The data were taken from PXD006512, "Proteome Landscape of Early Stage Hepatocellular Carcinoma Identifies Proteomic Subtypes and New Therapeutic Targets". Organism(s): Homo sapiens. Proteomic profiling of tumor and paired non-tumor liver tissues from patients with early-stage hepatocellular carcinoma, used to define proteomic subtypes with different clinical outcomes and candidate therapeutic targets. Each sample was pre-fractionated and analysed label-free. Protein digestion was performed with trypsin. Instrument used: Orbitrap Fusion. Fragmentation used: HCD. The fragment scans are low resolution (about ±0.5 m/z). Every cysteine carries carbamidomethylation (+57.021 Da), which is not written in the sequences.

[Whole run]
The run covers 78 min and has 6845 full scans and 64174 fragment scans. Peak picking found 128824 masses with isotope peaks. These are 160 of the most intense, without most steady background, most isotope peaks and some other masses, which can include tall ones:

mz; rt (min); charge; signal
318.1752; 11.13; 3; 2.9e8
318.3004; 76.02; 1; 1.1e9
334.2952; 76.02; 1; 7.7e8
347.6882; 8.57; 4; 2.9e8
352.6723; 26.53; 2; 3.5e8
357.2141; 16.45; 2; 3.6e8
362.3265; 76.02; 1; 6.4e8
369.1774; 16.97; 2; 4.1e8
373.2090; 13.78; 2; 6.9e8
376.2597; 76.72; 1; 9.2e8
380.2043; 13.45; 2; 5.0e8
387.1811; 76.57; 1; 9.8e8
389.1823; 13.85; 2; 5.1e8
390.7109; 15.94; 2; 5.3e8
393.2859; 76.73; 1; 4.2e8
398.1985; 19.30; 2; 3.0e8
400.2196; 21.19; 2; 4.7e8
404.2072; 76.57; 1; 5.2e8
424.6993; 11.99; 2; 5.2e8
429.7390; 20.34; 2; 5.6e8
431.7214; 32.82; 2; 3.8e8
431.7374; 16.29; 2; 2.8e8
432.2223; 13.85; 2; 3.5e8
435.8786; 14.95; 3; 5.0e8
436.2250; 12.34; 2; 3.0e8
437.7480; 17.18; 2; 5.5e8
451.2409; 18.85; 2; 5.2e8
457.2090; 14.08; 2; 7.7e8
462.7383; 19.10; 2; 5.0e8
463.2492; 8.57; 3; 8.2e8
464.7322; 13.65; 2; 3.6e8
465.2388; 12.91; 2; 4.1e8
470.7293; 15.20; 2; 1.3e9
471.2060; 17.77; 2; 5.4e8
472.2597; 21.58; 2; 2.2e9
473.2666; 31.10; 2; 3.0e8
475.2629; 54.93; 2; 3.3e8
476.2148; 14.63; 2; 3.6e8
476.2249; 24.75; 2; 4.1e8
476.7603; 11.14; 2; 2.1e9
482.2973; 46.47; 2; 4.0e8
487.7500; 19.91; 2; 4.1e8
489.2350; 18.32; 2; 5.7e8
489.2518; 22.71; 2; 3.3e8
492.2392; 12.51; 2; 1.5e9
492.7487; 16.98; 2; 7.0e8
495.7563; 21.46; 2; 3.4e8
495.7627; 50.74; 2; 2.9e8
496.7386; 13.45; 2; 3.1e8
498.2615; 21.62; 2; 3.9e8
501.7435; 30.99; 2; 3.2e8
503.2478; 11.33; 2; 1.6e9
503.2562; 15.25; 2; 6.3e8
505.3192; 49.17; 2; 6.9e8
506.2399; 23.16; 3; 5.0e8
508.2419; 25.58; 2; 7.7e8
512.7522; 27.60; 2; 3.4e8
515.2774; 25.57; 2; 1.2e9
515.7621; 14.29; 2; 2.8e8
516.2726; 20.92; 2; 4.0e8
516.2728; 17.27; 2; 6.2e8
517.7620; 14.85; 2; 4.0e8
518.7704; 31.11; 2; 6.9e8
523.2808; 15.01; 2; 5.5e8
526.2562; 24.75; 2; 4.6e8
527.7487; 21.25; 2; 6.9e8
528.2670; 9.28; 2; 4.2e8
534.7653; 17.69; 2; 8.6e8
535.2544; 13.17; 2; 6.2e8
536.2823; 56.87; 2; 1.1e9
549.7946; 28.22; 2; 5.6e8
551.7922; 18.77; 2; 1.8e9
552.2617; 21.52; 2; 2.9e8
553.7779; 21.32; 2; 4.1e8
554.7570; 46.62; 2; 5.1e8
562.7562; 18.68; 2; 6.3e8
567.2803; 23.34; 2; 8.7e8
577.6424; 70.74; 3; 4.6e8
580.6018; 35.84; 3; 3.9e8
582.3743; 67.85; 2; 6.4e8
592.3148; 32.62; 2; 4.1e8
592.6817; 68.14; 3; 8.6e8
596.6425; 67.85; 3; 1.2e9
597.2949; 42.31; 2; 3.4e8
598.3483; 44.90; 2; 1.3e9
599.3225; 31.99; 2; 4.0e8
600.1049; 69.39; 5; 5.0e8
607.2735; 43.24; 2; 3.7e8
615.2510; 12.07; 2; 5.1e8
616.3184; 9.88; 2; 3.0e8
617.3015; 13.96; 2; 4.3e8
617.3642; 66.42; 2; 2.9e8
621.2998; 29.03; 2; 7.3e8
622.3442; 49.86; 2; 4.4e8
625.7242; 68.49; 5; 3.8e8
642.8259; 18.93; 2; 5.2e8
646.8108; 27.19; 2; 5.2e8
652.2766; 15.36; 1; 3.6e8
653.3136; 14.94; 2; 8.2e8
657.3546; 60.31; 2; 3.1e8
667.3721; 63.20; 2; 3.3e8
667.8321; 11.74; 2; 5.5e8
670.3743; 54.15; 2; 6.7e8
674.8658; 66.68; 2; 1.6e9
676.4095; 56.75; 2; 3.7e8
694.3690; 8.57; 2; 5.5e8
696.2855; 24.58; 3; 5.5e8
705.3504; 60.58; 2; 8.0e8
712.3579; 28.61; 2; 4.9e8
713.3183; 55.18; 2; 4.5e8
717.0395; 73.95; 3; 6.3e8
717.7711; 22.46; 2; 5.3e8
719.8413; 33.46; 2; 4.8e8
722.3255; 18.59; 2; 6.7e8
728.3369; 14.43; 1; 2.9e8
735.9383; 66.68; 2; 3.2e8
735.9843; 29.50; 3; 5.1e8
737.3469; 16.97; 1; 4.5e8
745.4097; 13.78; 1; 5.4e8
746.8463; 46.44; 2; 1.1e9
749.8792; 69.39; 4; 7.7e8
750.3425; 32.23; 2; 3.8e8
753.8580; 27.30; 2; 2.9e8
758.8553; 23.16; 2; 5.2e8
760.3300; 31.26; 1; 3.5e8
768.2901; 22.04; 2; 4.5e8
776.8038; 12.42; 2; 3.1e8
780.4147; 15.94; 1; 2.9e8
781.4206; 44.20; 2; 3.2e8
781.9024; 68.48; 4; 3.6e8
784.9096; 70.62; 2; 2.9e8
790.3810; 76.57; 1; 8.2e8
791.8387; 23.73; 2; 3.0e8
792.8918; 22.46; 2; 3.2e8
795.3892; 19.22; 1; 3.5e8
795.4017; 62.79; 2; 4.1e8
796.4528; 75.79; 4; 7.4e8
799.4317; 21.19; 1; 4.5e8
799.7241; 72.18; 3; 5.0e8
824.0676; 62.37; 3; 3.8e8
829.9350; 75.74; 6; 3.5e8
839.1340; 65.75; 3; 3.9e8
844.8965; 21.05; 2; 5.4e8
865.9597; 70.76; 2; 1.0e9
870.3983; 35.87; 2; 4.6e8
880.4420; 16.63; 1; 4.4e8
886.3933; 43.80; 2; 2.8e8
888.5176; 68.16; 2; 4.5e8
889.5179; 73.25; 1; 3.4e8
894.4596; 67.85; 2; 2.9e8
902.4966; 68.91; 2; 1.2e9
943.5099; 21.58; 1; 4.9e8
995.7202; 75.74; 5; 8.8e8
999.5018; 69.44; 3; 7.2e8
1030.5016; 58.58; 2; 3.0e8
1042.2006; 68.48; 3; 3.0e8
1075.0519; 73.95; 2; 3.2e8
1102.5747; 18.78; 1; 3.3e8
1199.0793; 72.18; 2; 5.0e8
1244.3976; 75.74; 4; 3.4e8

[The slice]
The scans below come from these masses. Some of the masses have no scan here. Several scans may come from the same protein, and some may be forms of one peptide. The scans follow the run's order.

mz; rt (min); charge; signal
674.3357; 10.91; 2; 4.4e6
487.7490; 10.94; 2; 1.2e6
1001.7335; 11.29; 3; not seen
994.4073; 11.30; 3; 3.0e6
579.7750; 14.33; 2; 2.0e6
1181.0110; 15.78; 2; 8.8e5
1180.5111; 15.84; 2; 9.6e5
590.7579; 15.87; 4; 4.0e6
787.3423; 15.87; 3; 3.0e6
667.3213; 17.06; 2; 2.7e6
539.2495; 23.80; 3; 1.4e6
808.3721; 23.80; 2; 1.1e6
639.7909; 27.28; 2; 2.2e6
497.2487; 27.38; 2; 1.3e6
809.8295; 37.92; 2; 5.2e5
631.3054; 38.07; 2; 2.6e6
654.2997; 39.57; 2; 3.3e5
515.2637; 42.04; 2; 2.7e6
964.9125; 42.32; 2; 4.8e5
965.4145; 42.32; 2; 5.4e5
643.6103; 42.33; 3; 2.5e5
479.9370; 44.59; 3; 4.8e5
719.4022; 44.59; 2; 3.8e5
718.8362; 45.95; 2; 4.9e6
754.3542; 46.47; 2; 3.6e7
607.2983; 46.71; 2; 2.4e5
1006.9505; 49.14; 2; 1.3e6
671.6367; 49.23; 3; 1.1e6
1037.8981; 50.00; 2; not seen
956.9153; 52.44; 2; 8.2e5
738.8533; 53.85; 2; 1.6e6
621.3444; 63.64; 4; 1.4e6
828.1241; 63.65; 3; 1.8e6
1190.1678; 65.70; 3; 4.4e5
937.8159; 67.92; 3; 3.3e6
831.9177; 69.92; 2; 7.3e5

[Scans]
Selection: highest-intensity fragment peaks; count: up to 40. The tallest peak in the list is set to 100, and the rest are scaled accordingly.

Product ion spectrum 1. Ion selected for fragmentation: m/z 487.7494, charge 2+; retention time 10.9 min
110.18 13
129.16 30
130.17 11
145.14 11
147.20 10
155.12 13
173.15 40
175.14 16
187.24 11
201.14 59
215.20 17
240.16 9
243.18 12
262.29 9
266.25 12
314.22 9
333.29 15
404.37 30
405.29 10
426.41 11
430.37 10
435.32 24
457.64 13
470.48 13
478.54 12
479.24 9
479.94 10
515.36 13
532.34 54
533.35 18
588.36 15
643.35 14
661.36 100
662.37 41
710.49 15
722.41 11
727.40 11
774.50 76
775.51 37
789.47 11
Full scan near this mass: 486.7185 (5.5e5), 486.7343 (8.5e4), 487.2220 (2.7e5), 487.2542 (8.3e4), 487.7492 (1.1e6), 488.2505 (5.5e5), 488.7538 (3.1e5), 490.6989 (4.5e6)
Best match: AEIEQAASR
ID confidence: secure
Ions assigned:
175.14 → y1 +R
262.29 → y2 +S
333.29 → y3 +A
404.37 → y4 +A
532.34 → y5 +Q
661.36 → y6 +E
774.50 → y7 +I
201.14 → b2 +AE
314.22 → b3 +I
643.35 → y6-H2O
173.15 → a2
405.29 → y4 isotope
533.35 → y5 isotope
662.37 → y6 isotope
775.51 → y7 isotope

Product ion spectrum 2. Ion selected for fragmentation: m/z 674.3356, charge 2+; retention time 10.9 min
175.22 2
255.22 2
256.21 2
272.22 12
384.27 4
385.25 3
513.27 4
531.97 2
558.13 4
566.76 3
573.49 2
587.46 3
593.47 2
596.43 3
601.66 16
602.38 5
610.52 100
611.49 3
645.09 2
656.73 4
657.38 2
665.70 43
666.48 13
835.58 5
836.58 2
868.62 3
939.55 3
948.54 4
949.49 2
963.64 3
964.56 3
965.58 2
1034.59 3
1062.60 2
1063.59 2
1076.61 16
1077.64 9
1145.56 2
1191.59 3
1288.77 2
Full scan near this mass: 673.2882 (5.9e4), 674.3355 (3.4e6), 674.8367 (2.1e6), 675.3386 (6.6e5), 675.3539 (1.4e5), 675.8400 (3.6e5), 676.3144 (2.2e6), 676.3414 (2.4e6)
Best match: no reliable match

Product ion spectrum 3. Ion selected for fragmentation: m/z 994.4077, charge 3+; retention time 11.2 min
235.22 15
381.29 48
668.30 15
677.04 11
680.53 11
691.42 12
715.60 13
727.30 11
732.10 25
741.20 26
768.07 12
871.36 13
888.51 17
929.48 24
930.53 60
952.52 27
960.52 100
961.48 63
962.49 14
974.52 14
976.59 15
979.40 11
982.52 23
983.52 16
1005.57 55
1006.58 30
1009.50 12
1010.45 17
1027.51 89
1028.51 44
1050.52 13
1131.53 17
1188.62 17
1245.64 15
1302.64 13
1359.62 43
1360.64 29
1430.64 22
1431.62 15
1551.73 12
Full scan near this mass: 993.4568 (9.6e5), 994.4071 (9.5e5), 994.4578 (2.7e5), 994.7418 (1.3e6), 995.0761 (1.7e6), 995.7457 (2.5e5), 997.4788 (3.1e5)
Best match: TDNAGDQHGGGGGGGGGAGAAGGGGGGENYDDPHK
ID confidence: probable
Ions assigned:
381.29 → y3 +PHK
888.51 → y7
1131.53 → y10 +GGE
1188.62 → y11 +G
1245.64 → y12 +G
1302.64 → y13 +G
1359.62 → y14 +G
680.53 → y14 2+
1430.64 → y15 +A
929.48 → y22 2+
1010.45 → b11
741.20 → b19 2+
1551.73 → b20 +A
871.36 → y7-NH3
1050.52 → b12-NH3
732.10 → b19-H2O 2+
677.04 → b17 2+ or y25 3+
1360.64 → y14 isotope
1431.62 → y15 isotope

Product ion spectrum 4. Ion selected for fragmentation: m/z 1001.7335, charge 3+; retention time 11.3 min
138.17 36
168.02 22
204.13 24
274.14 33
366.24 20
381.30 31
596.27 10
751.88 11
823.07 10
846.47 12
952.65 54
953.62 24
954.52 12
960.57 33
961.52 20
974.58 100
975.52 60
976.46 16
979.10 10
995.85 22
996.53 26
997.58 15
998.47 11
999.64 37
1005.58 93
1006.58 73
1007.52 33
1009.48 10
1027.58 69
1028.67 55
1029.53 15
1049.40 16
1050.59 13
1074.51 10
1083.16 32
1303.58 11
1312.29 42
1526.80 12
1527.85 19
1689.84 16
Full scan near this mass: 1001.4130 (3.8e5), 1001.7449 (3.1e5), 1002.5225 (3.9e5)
Best match: TDNAGDQHGGGGGGGGGAGAAGGGGGGENYDDPHK and a sodium ion in place of a proton (+21.982 Da), position not fixed by the fragments
ID confidence: outside chance
Ions assigned:
381.30 → y3 +PHK
1074.51 → y9
596.27 → b6
751.88 → b19 2+
823.07 → b21 2+ +AA
1312.29 → b32 2+
1049.40 → b28-H2O 2+
995.85 → precursor-H2O 3+

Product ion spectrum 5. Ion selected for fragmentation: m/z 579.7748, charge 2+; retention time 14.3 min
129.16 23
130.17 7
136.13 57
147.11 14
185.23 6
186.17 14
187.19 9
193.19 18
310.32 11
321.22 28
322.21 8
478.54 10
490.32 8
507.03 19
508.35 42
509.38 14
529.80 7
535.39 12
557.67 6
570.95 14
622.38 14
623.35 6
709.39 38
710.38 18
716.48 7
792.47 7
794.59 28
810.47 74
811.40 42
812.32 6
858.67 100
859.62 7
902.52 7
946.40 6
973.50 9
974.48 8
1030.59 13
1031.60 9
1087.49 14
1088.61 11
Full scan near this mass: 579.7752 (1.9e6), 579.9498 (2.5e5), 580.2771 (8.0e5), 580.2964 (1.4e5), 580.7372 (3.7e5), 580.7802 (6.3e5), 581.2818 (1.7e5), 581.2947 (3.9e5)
Best match: AGGYTSNPTYK
ID confidence: secure
Ions assigned:
147.11 → y1 +K
310.32 → y2 +Y
508.35 → y4 +PT
622.38 → y5 +N
709.39 → y6 +S
810.47 → y7 +T
973.50 → y8 +Y
1030.59 → y9 +G
1087.49 → y10 +G
129.16 → b2 +AG
186.17 → b3 +G
490.32 → y4-H2O
792.47 → y7-H2O
478.54 → y8-H2O 2+
535.39 → y10-H2O 2+
321.22 → a4
570.95 → precursor-H2O 2+
136.13 → Imm-Y
509.38 → y4 isotope
710.38 → y6 isotope
811.40 → y7 isotope
1031.60 → y9 isotope
1088.61 → y10 isotope

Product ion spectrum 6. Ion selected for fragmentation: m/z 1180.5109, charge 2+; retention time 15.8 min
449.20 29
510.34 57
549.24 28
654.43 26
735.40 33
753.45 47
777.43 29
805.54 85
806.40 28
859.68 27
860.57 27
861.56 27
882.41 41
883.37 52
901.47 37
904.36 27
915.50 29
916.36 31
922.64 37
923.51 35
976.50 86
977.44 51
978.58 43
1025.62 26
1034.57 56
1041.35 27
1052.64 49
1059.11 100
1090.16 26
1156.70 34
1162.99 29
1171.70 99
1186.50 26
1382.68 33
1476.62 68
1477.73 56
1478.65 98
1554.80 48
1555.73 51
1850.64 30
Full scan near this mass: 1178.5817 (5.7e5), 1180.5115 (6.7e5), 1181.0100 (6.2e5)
Best match: GSLHDSGVEYEAHSDDKCEPK
ID confidence: probable
Ions assigned:
1186.50 → y10
1478.65 → y12 +YE
510.34 → b5
654.43 → b7 +SG
753.45 → b8 +V
1382.68 → b13
1059.11 → b19 2+
735.40 → b8-H2O or b14 2+
882.41 → b9 or y15 2+
1171.70 → precursor-H2O 2+

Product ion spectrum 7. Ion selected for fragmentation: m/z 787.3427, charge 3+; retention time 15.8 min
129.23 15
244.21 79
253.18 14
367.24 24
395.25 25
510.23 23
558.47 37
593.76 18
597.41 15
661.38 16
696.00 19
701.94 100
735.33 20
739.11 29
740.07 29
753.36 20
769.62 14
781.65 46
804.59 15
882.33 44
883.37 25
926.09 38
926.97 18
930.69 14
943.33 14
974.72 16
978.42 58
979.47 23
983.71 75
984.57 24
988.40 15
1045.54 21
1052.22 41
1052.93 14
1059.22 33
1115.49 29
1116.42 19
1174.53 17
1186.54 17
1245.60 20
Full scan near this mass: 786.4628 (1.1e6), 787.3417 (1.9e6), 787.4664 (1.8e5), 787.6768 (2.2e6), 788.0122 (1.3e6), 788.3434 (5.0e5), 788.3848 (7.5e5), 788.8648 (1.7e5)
Same neutral mass as scan 6, at another charge and at about the same time. Recurring here: scan 6's b5, b8, b19 2+ and y10.
Best match: GSLHDSGVEYEAHSDDKCEPK
ID confidence: secure
Ions assigned:
244.21 → y2 +PK
661.38 → y5 +KCE
978.42 → y8 +SDD
1115.49 → y9 +H
558.47 → y9 2+
1186.54 → y10 +A
593.76 → y10 2+
804.59 → y13 2+ +EYE
926.09 → y16 2+ +SGV
983.71 → y17 2+ +D
1052.22 → y18 2+ +H
701.94 → y18 3+
395.25 → b4
510.23 → b5 +D
597.41 → b6 +S
753.36 → b8 +GV
1045.54 → b10 +EY
1174.53 → b11 +E
1245.60 → b12 +A
1059.22 → b19 2+
367.24 → a4
735.33 → b14 2+ or b8-H2O
882.33 → b9 or y15 2+
781.65 → precursor-H2O 3+
979.47 → y8 isotope
1116.42 → y9 isotope

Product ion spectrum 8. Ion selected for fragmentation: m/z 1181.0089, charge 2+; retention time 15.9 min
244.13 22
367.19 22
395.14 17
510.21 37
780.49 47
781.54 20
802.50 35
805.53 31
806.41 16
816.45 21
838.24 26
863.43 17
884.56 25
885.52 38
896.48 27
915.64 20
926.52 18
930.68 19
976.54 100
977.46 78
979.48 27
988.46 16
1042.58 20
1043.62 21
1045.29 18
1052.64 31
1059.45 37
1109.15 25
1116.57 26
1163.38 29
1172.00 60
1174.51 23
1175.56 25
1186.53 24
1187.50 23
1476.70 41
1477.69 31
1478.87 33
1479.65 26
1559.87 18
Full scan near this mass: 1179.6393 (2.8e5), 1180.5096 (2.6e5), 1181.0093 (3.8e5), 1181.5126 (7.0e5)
Best match: GSLHDSGVEYEAHSDDKCEPK as its M+1 isotope
ID confidence: favoured
Ions assigned:
244.13 → y2 +PK
1186.53 → y10
1478.87 → y12 +YE
395.14 → b4
510.21 → b5 +D
1045.29 → b10
1174.51 → b11 +E
367.19 → a4
1172.00 → precursor-H2O 2+

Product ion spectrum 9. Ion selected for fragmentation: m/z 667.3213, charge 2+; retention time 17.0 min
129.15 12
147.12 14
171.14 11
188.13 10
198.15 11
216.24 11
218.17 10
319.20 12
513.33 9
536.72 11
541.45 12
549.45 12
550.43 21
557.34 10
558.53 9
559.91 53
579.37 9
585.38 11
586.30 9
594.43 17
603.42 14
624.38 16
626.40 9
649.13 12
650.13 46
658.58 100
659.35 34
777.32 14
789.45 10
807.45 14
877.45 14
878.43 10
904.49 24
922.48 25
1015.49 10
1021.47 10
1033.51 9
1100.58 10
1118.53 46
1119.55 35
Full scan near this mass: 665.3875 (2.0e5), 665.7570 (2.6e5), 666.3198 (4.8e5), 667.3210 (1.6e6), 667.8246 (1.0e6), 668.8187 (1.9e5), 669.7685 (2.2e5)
Best match: QSPVDIDTHTAK with a sodium ion in place of a proton (+21.982 Da); the site is not settled
ID confidence: probable
Ions assigned:
147.12 → y1 +K
218.17 → y2 +A
319.20 → y3 +T
557.34 → y5 +TH
807.45 → y7 +ID[Cation:Na]
922.48 → y8 +D
1021.47 → y9 +V
1118.53 → y10 +P
559.91 → y10 2+
603.42 → y11 2+ +S
216.24 → b2 +QS
777.32 → b7
878.43 → b8 +T
1015.49 → b9 +H
129.15 → y1-H2O
789.45 → y7-H2O
904.49 → y8-H2O
1100.58 → y10-H2O
198.15 → b2-H2O
188.13 → a2
594.43 → b11 2+ or y11-H2O 2+
658.58 → precursor-H2O 2+
1119.55 → y10 isotope

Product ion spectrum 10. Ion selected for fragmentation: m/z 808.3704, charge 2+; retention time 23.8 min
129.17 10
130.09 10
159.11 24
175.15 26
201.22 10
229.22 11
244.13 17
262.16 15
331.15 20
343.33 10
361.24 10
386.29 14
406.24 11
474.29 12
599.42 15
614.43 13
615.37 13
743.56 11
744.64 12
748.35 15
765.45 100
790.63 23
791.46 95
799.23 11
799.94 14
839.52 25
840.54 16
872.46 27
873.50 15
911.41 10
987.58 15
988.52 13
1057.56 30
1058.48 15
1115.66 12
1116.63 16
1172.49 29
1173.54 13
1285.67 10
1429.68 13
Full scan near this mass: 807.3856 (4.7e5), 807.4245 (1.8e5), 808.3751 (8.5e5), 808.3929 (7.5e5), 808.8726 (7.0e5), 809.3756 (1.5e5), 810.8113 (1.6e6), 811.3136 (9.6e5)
Best match: WGSLDGQGSEHTVDK
ID confidence: secure
Ions assigned:
262.16 → y2 +DK
361.24 → y3 +V
599.42 → y5 +HT
872.46 → y8 +GSE
1057.56 → y10 +GQ
1172.49 → y11 +D
1285.67 → y12 +L
1429.68 → y14 +GS
244.13 → b2 +WG
331.15 → b3 +S
129.17 → y1-H2O
799.23 → precursor-H2O 2+
873.50 → y8 isotope
1058.48 → y10 isotope
1173.54 → y11 isotope

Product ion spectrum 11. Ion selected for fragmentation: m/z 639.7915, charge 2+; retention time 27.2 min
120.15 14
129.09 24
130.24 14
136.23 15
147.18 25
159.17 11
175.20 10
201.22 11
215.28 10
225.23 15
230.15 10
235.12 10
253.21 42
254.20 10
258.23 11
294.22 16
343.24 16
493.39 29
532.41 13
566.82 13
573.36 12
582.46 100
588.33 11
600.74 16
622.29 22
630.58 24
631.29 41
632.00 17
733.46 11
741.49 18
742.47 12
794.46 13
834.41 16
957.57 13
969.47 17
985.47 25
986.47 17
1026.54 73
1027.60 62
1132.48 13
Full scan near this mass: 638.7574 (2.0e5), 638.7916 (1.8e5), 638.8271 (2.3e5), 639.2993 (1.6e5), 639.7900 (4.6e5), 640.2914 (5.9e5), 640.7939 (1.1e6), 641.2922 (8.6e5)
Best match: DHGGALGPEEFK with a sodium ion in place of a proton (+21.982 Da); the site is not settled
ID confidence: uncertain
Ions assigned:
147.18 → y1 +K
294.22 → y2 +F
969.47 → y9
1026.54 → y10 +G
582.46 → y11 2+ +H
253.21 → b2 +DH
985.47 → b10
493.39 → b10 2+
1132.48 → b11 +F
566.82 → b11 2+
129.09 → y1-H2O
573.36 → y11-H2O 2+
235.12 → b2-H2O
225.23 → a2
120.15 → Imm-F
986.47 → b10 isotope

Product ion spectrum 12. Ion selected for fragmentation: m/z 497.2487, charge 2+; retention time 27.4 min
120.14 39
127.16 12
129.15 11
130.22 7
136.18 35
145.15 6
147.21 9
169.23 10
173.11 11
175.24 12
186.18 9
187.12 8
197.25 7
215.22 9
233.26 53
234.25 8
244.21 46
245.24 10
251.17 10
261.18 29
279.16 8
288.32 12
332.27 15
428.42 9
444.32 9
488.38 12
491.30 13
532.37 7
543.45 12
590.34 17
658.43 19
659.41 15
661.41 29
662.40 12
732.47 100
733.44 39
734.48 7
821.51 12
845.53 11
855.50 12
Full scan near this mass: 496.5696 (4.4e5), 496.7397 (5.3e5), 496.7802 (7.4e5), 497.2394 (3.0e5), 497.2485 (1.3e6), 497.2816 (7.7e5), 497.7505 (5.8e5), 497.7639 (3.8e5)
Best match: GDYDVTVPK
ID confidence: probable
Ions assigned:
147.21 → y1 +K
244.21 → y2 +P
444.32 → y4 +TV
543.45 → y5 +V
658.43 → y6 +D
821.51 → y7 +Y
173.11 → b2 +GD
129.15 → y1-H2O
532.37 → b5-H2O
145.15 → a2
488.38 → precursor-H2O 2+
136.18 → Imm-Y

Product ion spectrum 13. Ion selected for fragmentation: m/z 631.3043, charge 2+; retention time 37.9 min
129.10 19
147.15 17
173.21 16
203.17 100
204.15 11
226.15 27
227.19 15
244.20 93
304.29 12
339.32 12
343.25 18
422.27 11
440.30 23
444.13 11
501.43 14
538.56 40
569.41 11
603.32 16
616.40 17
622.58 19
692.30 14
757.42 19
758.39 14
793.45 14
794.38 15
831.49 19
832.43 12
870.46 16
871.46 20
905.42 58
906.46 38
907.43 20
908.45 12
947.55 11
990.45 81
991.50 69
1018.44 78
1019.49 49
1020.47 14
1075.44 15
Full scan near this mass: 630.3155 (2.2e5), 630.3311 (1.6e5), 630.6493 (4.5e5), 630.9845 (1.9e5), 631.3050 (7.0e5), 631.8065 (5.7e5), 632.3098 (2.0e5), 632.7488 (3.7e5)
Best match: GEGPDVDVNLPK with a sodium ion in place of a proton (+21.982 Da) (unlocalised)
ID confidence: probable
Ions assigned:
147.15 → y1 +K
244.20 → y2 +P
343.25 → y6 2+
1075.44 → y10
538.56 → y10 2+
692.30 → b7
905.42 → b9 +VN
129.10 → y1-H2O
339.32 → y3-H2O
226.15 → b3-H2O or y2-H2O
1018.44 → b10 or y9
622.58 → precursor-H2O 2+
906.46 → b9 isotope

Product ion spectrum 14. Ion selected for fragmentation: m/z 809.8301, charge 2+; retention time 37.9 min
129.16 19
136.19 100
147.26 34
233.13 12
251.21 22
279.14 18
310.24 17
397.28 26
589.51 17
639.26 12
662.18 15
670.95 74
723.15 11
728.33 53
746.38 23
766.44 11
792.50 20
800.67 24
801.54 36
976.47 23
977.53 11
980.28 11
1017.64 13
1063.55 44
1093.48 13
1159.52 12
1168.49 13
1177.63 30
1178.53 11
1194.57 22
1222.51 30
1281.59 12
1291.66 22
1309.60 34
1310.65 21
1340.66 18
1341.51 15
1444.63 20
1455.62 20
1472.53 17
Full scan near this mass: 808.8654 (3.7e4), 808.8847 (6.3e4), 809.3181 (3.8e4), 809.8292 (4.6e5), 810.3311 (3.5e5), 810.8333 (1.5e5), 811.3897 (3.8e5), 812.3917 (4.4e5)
Best match: YDYNSGEELESYK with a sodium ion in place of a proton (+21.982 Da) (unlocalised)
ID confidence: probable
Ions assigned:
147.26 → y1 +K
310.24 → y2 +Y
397.28 → y3 +S
639.26 → y5 +LE
976.47 → y8 +GEE[Cation:Na]
1063.55 → y9 +S
1177.63 → y10 +N
589.51 → y10 2+
1340.66 → y11 +Y
670.95 → y11 2+
1455.62 → y12 +D
728.33 → y12 2+
279.14 → b2 +YD
980.28 → b8
1093.48 → b9 +L
1222.51 → b10 +E
1309.60 → b11 +S
1472.53 → b12 +Y
129.16 → y1-H2O
1159.52 → y10-H2O
251.21 → a2
1281.59 → a11
1444.63 → a12
800.67 → precursor-H2O 2+
977.53 → y8 isotope
1178.53 → y10 isotope
1310.65 → b11 isotope
1341.51 → y11 isotope

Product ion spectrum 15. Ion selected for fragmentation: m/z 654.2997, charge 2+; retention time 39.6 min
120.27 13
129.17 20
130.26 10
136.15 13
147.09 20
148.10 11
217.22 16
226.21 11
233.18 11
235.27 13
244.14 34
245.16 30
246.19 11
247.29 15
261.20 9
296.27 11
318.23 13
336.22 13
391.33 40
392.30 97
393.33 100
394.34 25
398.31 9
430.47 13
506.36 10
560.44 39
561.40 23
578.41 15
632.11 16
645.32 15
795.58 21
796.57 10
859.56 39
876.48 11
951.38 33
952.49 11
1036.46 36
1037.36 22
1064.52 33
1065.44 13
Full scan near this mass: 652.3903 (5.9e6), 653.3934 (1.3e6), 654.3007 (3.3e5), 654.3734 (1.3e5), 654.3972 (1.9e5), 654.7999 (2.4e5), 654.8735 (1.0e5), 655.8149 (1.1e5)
Best match: GEGPEVDMNLPK with a sodium ion in place of a proton (+21.982 Da); the site is not settled
ID confidence: uncertain
Ions assigned:
147.09 → y1 +K
1064.52 → y9
951.38 → b9
129.17 → y1-H2O
226.21 → y2-H2O
244.14 → y2 or b3
645.32 → precursor-H2O 2+
952.49 → b9 isotope
1065.44 → y9 isotope

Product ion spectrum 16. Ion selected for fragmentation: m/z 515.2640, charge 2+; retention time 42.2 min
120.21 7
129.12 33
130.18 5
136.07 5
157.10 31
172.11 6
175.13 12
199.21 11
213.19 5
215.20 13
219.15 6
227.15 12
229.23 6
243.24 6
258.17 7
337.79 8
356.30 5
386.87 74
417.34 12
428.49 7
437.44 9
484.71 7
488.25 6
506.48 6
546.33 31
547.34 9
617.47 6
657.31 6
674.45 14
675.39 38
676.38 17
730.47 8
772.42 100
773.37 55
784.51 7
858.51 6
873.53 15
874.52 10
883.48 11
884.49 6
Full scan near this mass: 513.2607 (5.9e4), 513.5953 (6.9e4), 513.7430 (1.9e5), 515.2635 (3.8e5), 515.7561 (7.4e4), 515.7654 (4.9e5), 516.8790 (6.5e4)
Best match: GAEETLGPQK
ID confidence: uncertain
Could also be: RSYREYR, outside chance
Ions assigned (top candidate):
772.42 → y7
386.87 → y7 2+
129.12 → b2 +GA
488.25 → b5 +EET
883.48 → b9
506.48 → precursor-H2O 2+
773.37 → y7 isotope

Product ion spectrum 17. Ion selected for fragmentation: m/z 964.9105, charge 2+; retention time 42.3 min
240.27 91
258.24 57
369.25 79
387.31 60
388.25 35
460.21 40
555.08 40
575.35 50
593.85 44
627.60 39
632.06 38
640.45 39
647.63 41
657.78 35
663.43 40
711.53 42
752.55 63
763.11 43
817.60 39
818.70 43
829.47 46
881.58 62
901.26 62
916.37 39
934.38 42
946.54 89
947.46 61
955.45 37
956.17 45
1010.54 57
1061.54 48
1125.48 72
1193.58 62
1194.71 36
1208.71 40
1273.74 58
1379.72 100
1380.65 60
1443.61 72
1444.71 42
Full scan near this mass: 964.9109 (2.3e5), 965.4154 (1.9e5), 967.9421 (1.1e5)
Best match: EQEVGNFDEEIDTTM[Oxidation]R
ID confidence: secure
Ions assigned:
752.55 → y6
881.58 → y7 +E
1010.54 → y8 +E
1125.48 → y9 +D
1443.61 → y12 +GNF
258.24 → b2 +EQ
387.31 → b3 +E
240.27 → b2-H2O
369.25 → b3-H2O
640.45 → b6-NH3
956.17 → precursor-H2O 2+
1444.71 → y12 isotope

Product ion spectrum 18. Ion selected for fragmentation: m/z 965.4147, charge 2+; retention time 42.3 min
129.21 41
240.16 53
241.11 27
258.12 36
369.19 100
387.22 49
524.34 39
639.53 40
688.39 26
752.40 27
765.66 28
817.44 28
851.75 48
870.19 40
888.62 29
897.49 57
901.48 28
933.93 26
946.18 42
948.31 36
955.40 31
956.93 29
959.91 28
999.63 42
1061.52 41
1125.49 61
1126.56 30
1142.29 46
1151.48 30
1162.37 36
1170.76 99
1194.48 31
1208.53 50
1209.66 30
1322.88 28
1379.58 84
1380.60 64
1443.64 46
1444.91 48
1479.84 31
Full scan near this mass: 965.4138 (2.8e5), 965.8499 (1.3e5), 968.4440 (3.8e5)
Best match: EQEVGNFDEEIDTTM[Oxidation]R as its M+1 isotope
ID confidence: probable
Ions assigned:
524.34 → y4
752.40 → y6 +ID
1125.49 → y9 +DEE
1443.64 → y12 +GNF
258.12 → b2 +EQ
387.22 → b3 +E
240.16 → b2-H2O
369.19 → b3-H2O
901.48 → b8-H2O
1126.56 → y9 isotope

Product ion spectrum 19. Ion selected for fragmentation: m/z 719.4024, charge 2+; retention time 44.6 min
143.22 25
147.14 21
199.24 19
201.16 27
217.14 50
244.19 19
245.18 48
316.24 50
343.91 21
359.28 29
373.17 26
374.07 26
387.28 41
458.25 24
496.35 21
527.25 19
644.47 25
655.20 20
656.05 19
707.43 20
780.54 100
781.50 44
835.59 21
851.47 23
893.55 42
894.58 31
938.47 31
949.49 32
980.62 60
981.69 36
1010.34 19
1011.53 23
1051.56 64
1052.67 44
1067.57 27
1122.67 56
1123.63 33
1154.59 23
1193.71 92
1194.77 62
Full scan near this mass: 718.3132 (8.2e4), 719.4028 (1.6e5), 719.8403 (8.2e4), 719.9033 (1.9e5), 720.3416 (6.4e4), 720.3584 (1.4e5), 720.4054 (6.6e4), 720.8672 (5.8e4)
Best match: PFAAASIGQVHLAR
ID confidence: secure
Ions assigned:
359.28 → y3 +LAR
496.35 → y4 +H
780.54 → y7 +GQV
893.55 → y8 +I
980.62 → y9 +S
1051.56 → y10 +A
1122.67 → y11 +A
1193.71 → y12 +A
245.18 → b2 +PF
316.24 → b3 +A
387.28 → b4 +A
458.25 → b5 +A
527.25 → b6-H2O
217.14 → a2
781.50 → y7 isotope
981.69 → y9 isotope
1052.67 → y10 isotope
1123.63 → y11 isotope
1194.77 → y12 isotope

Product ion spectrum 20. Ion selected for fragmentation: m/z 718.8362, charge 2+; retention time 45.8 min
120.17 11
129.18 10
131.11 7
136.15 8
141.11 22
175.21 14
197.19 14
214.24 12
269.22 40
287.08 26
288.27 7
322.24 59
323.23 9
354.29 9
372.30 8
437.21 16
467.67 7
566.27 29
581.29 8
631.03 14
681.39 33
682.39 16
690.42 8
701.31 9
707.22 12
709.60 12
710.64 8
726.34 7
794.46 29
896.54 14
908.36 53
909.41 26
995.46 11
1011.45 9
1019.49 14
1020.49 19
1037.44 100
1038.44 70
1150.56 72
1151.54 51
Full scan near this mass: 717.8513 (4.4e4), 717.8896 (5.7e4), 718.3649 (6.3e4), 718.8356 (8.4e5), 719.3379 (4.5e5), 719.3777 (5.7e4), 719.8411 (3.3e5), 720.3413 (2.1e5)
Best match: GTQIENIDEDFR
ID confidence: secure
Ions assigned:
175.21 → y1 +R
322.24 → y2 +F
437.21 → y3 +D
566.27 → y4 +E
681.39 → y5 +D
794.46 → y6 +I
908.36 → y7 +N
1037.44 → y8 +E
1150.56 → y9 +I
690.42 → y11 2+ +TQ
287.08 → b3 +GTQ
1019.49 → y8-H2O
1020.49 → y8-NH3
631.03 → y10-H2O 2+
141.11 → b2-H2O
269.22 → b3-H2O
131.11 → a2
372.30 → a4
709.60 → precursor-H2O 2+
120.17 → Imm-F
682.39 → y5 isotope
909.41 → y7 isotope
1038.44 → y8 isotope
1151.54 → y9 isotope

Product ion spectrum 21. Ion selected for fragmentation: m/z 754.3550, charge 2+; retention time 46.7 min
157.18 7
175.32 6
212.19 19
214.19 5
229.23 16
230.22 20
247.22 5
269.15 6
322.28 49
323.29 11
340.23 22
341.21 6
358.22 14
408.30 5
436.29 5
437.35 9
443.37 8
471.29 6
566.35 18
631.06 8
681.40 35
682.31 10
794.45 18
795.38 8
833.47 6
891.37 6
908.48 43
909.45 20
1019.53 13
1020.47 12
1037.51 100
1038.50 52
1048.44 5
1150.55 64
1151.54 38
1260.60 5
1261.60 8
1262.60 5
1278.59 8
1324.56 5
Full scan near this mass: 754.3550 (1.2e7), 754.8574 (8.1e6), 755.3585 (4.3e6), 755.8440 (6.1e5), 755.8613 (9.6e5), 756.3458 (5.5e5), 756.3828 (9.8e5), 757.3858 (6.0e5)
Compared with scan 20, this peptide measures about 71.04 Da heavier. Shared peaks include that scan's y2, y3, y4, y5, y6, y7, y8 and y9. Shifted by that mass: that scan's b3 to 358.22 (b4 here).
Best match: AGTQIENIDEDFR
ID confidence: secure
Ions assigned:
175.32 → y1 +R
322.28 → y2 +F
437.35 → y3 +D
566.35 → y4 +E
681.40 → y5 +D
794.45 → y6 +I
908.48 → y7 +N
1037.51 → y8 +E
1150.55 → y9 +I
1278.59 → y10 +Q
230.22 → b3 +AGT
358.22 → b4 +Q
471.29 → b5 +I
157.18 → y1-H2O
891.37 → y7-NH3
1019.53 → y8-H2O
1260.60 → y10-H2O
1261.60 → y10-NH3
631.06 → y10-H2O 2+
212.19 → b3-H2O
340.23 → b4-H2O
443.37 → a5
682.31 → y5 isotope
795.38 → y6 isotope
909.45 → y7 isotope
1038.50 → y8 isotope
1151.54 → y9 isotope
1262.60 → y10-NH3 isotope

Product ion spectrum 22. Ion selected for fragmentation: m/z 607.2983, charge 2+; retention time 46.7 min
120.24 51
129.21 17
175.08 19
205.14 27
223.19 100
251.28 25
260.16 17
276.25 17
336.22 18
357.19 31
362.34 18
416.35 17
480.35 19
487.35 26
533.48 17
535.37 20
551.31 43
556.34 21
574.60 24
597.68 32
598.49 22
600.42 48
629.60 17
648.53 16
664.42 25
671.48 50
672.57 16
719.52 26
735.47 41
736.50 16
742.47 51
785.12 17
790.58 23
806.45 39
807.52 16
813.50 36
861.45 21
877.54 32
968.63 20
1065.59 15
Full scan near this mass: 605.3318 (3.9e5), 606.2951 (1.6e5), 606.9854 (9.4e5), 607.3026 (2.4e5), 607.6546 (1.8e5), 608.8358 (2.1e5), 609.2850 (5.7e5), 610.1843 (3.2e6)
Best match: none found

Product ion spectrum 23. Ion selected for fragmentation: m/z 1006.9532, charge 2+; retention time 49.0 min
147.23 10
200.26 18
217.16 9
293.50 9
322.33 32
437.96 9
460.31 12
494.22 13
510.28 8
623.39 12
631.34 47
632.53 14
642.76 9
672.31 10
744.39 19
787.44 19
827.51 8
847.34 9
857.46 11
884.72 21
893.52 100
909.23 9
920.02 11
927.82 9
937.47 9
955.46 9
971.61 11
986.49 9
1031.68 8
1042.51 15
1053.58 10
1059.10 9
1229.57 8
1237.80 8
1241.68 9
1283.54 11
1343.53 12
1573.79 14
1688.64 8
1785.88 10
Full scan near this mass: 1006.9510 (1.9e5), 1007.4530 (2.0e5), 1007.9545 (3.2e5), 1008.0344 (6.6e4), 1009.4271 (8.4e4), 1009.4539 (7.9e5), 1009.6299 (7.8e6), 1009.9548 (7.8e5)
Best match: NLPDN[Deamidated]DNEENLIHGDFR
ID confidence: probable
Ions assigned:
322.33 → y2 +FR
494.22 → y4 +GD
631.34 → y5 +H
744.39 → y6 +I
857.46 → y7 +L
971.61 → y8 +N
1229.57 → y10 +EE
1343.53 → y11 +N
672.31 → y11 2+
1573.79 → y13 +N[Deamidated]D
787.44 → y13 2+
1688.64 → y14 +D
1785.88 → y15 +P
893.52 → y15 2+
1042.51 → b9
920.02 → b16 2+
884.72 → y15-H2O 2+
200.26 → a2
1241.68 → a11
632.53 → y5 isotope

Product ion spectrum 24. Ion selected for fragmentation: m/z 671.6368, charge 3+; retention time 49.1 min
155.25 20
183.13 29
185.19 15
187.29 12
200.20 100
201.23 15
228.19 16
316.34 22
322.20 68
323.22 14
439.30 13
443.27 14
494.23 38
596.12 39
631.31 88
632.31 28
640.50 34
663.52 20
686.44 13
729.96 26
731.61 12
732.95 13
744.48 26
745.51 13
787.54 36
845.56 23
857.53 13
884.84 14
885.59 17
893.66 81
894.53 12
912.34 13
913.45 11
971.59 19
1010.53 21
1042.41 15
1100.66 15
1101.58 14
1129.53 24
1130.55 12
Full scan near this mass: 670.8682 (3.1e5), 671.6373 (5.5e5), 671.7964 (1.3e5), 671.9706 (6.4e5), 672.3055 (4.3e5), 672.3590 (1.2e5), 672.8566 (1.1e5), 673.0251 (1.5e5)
Same neutral mass as scan 23, at another charge and at about the same time. Recurring here: that scan's y2, y4, y5, y6, y7, y8, y13 2+ and y15 2+.
Best match: NLPDN[Deamidated]DNEENLIHGDFR
ID confidence: favoured
Could also be: NLPDNDN[Deamidated]EENLIHGDFR, outside chance
Ions assigned (top candidate):
322.20 → y2 +FR
494.23 → y4 +GD
631.31 → y5 +H
316.34 → y5 2+
744.48 → y6 +I
857.53 → y7 +L
971.59 → y8 +N
1100.66 → y9 +E
729.96 → y12 2+ +DNE
787.54 → y13 2+ +N[Deamidated]
893.66 → y15 2+ +PD
596.12 → y15 3+
228.19 → b2 +NL
1042.41 → b9
663.52 → y11-H2O 2+
200.20 → a2
632.31 → y5 isotope
745.51 → y6 isotope

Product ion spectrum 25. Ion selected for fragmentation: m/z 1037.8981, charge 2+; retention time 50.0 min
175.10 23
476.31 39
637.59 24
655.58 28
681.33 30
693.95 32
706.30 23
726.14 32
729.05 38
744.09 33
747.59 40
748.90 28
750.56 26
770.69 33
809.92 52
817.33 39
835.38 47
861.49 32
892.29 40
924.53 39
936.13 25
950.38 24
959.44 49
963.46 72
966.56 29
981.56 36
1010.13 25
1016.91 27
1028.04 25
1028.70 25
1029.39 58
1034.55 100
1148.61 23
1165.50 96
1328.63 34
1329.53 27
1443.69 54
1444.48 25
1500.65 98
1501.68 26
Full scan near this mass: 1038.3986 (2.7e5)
Best match: GAGGGGSMGDYMAQEDDWDR
ID confidence: secure
Ions assigned:
175.10 → y1 +R
476.31 → y3 +WD
706.30 → y5 +DD
835.38 → y6 +E
963.46 → y7 +Q
1034.55 → y8 +A
1165.50 → y9 +M
1328.63 → y10 +Y
1443.69 → y11 +D
1500.65 → y12 +G
1029.39 → precursor-H2O 2+
1329.53 → y10 isotope
1501.68 → y12 isotope

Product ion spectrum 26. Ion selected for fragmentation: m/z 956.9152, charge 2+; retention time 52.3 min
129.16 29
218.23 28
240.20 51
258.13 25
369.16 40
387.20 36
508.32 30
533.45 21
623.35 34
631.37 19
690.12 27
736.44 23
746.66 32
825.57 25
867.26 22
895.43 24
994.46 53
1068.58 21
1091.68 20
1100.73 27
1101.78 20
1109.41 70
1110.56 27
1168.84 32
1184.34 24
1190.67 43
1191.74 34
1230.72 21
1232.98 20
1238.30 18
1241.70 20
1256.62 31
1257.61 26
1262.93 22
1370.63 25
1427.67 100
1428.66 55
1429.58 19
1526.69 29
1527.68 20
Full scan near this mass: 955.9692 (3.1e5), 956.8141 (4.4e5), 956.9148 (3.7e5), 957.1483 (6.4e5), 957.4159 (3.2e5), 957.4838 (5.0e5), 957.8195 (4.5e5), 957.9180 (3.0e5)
Compared with scan 17, this peptide measures about 15.99 Da lighter. Recurring here: that scan's b2 and b3. Shifted by that mass: that scan's y6 to 736.44, y8 to 994.46, y9 to 1109.41, y12 to 1427.67.
Best match: EQEVGNFDEEIDTTMR
ID confidence: secure
Ions assigned:
508.32 → y4
623.35 → y5 +D
736.44 → y6 +I
994.46 → y8 +EE
1109.41 → y9 +D
1256.62 → y10 +F
1370.63 → y11 +N
1427.67 → y12 +G
1526.69 → y13 +V
258.13 → b2 +EQ
387.20 → b3 +E
240.20 → b2-H2O
369.16 → b3-H2O
1110.56 → y9 isotope
1257.61 → y10 isotope
1428.66 → y12 isotope
1527.68 → y13 isotope

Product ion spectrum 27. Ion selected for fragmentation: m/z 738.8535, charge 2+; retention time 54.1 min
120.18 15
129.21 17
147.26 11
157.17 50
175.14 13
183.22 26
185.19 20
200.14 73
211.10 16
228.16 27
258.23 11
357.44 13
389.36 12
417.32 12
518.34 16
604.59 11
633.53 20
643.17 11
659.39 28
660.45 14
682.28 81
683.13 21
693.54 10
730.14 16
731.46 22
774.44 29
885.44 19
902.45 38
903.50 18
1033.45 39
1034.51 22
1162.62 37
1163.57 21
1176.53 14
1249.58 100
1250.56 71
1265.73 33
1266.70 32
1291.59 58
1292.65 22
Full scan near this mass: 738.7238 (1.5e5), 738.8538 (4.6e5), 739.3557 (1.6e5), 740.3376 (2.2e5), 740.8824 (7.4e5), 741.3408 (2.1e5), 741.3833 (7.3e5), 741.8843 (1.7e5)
Best match: NLSEMQDLEEIR
ID confidence: secure
Ions assigned:
175.14 → y1 +R
417.32 → y3 +EI
659.39 → y5 +LE
774.44 → y6 +D
902.45 → y7 +Q
1033.45 → y8 +M
1162.62 → y9 +E
1249.58 → y10 +S
682.28 → y11 2+ +L
228.16 → b2 +NL
157.17 → y1-H2O
885.44 → y7-NH3
211.10 → b2-NH3
200.14 → a2
730.14 → precursor-H2O 2+
660.45 → y5 isotope
903.50 → y7 isotope
1034.51 → y8 isotope
1163.57 → y9 isotope
1250.56 → y10 isotope

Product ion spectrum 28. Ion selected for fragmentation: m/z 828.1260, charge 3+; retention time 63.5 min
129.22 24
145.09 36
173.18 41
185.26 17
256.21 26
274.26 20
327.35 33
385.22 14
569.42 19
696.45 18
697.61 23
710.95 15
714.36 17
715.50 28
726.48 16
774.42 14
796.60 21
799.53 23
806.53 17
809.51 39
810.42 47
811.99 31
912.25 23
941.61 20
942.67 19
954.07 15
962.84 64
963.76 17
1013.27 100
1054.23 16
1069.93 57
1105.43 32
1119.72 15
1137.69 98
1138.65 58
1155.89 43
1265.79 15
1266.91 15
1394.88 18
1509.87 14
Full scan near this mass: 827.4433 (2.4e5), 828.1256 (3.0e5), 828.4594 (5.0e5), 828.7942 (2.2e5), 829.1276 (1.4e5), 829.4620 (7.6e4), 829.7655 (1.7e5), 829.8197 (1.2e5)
Best match: TATALTTSILDEKPVIIASCLHK
ID confidence: secure
Ions assigned:
715.50 → y6
941.61 → y8 +II
1137.69 → y10 +PV
569.42 → y10 2+
1265.79 → y11 +K
1394.88 → y12 +E
1509.87 → y13 +D
811.99 → y14 2+ +L
912.25 → y16 2+ +SI
962.84 → y17 2+ +T
1013.27 → y18 2+ +T
1069.93 → y19 2+ +L
1105.43 → y20 2+ +A
1155.89 → y21 2+ +T
173.18 → b2 +TA
274.26 → b3 +T
129.22 → y1-H2O
1119.72 → y10-H2O
256.21 → b3-H2O
145.09 → a2
1138.65 → y10 isotope
1266.91 → y11 isotope

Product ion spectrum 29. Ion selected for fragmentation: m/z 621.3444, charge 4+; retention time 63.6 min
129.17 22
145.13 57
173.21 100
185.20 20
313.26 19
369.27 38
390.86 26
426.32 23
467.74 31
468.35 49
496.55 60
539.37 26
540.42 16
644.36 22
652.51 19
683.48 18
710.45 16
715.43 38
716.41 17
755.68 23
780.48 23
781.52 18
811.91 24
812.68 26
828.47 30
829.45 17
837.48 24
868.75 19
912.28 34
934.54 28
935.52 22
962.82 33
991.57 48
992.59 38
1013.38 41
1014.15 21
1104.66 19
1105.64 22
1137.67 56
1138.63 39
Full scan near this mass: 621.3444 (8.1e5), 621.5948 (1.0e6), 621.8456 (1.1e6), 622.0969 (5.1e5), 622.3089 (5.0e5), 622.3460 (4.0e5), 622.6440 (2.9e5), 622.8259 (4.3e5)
The same neutral mass as scan 28, at another charge and at about the same time. Recurring here: scan 28's b2, y6, y10, y14 2+, y16 2+, y17 2+ and y18 2+.
Best match: TATALTTSILDEKPVIIASCLHK
ID confidence: secure
Ions assigned:
644.36 → y5
715.43 → y6 +A
828.47 → y7 +I
1137.67 → y10 +PVI
755.68 → y13 2+ +DEK
811.91 → y14 2+ +L
868.75 → y15 2+ +I
912.28 → y16 2+ +S
962.82 → y17 2+ +T
1013.38 → y18 2+ +T
173.21 → b2 +TA
129.17 → y1-H2O
539.37 → y4-H2O
145.13 → a2
716.41 → y6 isotope
829.45 → y7 isotope
1138.63 → y10 isotope

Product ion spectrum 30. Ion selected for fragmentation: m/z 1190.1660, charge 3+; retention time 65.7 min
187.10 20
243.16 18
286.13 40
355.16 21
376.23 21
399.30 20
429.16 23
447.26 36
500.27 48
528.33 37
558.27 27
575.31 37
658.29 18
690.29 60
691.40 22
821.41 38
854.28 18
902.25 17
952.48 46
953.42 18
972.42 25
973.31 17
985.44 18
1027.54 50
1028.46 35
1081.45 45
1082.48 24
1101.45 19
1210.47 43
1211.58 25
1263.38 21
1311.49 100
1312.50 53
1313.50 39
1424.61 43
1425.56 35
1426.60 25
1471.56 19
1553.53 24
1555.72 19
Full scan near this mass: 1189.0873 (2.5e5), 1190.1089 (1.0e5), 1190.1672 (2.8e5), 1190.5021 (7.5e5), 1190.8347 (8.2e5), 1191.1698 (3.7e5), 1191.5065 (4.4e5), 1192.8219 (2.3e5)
Best match: EGVIEPDTDAPQEM[Oxidation]GDENAEITEEMMDQANDK as its M+1 isotope
ID confidence: probable
Ions assigned:
376.23 → y3 +NDK
447.26 → y4 +A
575.31 → y5 +Q
690.29 → y6 +D
821.41 → y7 +M
952.48 → y8 +M
1081.45 → y9 +E
1210.47 → y10 +E
1311.49 → y11 +T
1424.61 → y12 +I
1553.53 → y13 +E
187.10 → b2 +EG
286.13 → b3 +V
399.30 → b4 +I
528.33 → b5 +E
1027.54 → b10
972.42 → b18 2+
429.16 → y4-H2O
558.27 → y5-NH3
500.27 → a5
691.40 → y6 isotope
953.42 → y8 isotope
1028.46 → b10 isotope
1082.48 → y9 isotope
1211.58 → y10 isotope
1312.50 → y11 isotope
1425.56 → y12 isotope

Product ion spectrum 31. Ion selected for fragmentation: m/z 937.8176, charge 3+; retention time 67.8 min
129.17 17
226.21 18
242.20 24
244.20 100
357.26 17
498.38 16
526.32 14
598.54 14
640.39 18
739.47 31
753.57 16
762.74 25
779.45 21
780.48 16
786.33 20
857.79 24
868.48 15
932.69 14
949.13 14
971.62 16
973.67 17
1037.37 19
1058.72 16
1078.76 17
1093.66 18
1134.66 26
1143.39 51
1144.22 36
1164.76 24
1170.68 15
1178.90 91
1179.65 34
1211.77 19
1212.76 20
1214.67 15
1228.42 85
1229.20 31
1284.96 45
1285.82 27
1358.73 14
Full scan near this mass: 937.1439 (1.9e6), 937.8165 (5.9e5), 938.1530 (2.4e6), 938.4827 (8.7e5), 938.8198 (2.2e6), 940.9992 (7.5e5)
Best match: no confident match

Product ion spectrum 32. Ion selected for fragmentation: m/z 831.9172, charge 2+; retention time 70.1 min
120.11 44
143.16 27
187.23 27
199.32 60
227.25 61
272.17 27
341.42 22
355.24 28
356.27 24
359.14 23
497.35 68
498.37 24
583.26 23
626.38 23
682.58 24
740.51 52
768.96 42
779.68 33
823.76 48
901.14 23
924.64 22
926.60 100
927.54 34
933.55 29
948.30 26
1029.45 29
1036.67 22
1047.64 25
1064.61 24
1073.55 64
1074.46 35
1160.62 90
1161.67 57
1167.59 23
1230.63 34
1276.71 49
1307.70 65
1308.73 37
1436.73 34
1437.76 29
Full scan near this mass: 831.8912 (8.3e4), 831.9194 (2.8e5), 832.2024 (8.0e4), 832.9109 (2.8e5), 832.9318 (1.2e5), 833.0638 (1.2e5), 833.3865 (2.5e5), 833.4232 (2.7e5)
Best match: LLEFSFWNEPQPR
ID confidence: secure
Ions assigned:
272.17 → y2 +PR
497.35 → y4 +PQ
626.38 → y5 +E
740.51 → y6 +N
926.60 → y7 +W
1073.55 → y8 +F
1160.62 → y9 +S
1307.70 → y10 +F
1436.73 → y11 +E
227.25 → b2 +LL
356.27 → b3 +E
199.32 → a2
120.11 → Imm-F
498.37 → y4 isotope
927.54 → y7 isotope
1074.46 → y8 isotope
1161.67 → y9 isotope
1308.73 → y10 isotope
1437.76 → y11 isotope

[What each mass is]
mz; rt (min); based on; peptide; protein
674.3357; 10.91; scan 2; unknown; -
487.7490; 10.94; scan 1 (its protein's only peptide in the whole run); AEIEQAASR; TXNDC11 (rests on one peptide)
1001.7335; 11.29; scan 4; TDNAGDQHGGGGGGGGGAGAAGGGGGGENYDDPHK, carrying a sodium ion in place of a proton (+21.982 Da) at an undetermined site (only a guess); HNRNPL, if the peptide is right
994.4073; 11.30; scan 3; TDNAGDQHGGGGGGGGGAGAAGGGGGGENYDDPHK; HNRNPL
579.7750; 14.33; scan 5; AGGYTSNPTYK; MSRA
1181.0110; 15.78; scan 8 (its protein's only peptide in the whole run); GSLHDSGVEYEAHSDDKCEPK as its M+1 isotope (uncertain); SLC38A4, if the peptide is right (rests on one peptide)
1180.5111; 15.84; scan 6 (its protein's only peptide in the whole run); GSLHDSGVEYEAHSDDKCEPK; SLC38A4 (rests on one peptide)
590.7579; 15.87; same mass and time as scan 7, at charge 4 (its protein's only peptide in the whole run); GSLHDSGVEYEAHSDDKCEPK; SLC38A4 (rests on one peptide)
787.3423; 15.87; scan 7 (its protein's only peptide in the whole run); GSLHDSGVEYEAHSDDKCEPK; SLC38A4 (rests on one peptide)
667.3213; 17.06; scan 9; QSPVDIDTHTAK and a sodium ion in place of a proton (+21.982 Da), position not fixed by the fragments; CA2
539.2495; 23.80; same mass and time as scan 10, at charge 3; WGSLDGQGSEHTVDK; CA2
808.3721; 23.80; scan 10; WGSLDGQGSEHTVDK; CA2
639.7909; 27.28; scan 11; DHGGALGPEEFK with a sodium ion in place of a proton (+21.982 Da) (unlocalised) (only a guess); ACTN4, if the peptide is right
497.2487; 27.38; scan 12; GDYDVTVPK; AHNAK
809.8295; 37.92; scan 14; YDYNSGEELESYK plus a sodium ion in place of a proton (+21.982 Da), site not determined; STRAP
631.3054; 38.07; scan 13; GEGPDVDVNLPK, carrying a sodium ion in place of a proton (+21.982 Da) at an undetermined site; AHNAK
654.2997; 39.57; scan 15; GEGPEVDMNLPK with a sodium ion in place of a proton (+21.982 Da) (unlocalised) (only a guess); AHNAK, if the peptide is right
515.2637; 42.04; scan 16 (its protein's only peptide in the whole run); GAEETLGPQK (uncertain); PYHIN1, if the peptide is right (rests on one peptide)
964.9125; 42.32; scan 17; EQEVGNFDEEIDTTM[Oxidation]R; ABCA6
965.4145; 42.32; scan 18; EQEVGNFDEEIDTTM[Oxidation]R as its M+1 isotope; ABCA6
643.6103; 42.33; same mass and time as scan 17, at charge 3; EQEVGNFDEEIDTTM[Oxidation]R; ABCA6
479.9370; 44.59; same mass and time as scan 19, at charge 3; PFAAASIGQVHLAR; COQ8A
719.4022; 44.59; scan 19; PFAAASIGQVHLAR; COQ8A
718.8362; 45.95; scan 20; GTQIENIDEDFR; ACTN4
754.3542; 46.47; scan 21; AGTQIENIDEDFR; ACTN4
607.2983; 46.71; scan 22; unknown; -
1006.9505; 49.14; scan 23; NLPDN[Deamidated]DNEENLIHGDFR; ACAD11
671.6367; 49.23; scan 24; NLPDN[Deamidated]DNEENLIHGDFR (site uncertain); ACAD11
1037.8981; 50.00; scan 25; GAGGGGSMGDYMAQEDDWDR; ACTN4
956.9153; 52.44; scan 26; EQEVGNFDEEIDTTMR; ABCA6
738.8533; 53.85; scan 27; NLSEMQDLEEIR; ABCA6
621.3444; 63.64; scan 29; TATALTTSILDEKPVIIASCLHK; ABCA6
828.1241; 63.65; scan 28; TATALTTSILDEKPVIIASCLHK; ABCA6
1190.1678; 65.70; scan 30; EGVIEPDTDAPQEM[Oxidation]GDENAEITEEMMDQANDK as its M+1 isotope; ST13
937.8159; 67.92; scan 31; unknown; -
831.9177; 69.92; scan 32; LLEFSFWNEPQPR; NIPSNAP1

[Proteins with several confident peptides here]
- Scans 9 and 10: 2 peptides of Carbonic anhydrase 2 (CA2, P00918). These scans cover residues 28-39 and 97-111 of its 260 residues.
- Scans 12 and 13: 2 peptides of Neuroblast differentiation-associated protein AHNAK (AHNAK, Q09666). These scans cover residues 1467-1475 and 2781-2792 of its 5890 residues. Scan 15 may belong here too.
- Scans 17, 18, 26, 27, 28 and 29: 3 peptides of ATP-binding cassette sub-family A member 6 (ABCA6, Q8N139). These scans cover residues 544-555, 1262-1284 and 1592-1607 of its 1617 residues.
- Scans 20, 21 and 25: 3 peptides of Alpha-actinin-4 (ACTN4, O43707). These scans cover residues 21-40 and 67-79 of its 911 residues. Scan 11 may belong here too.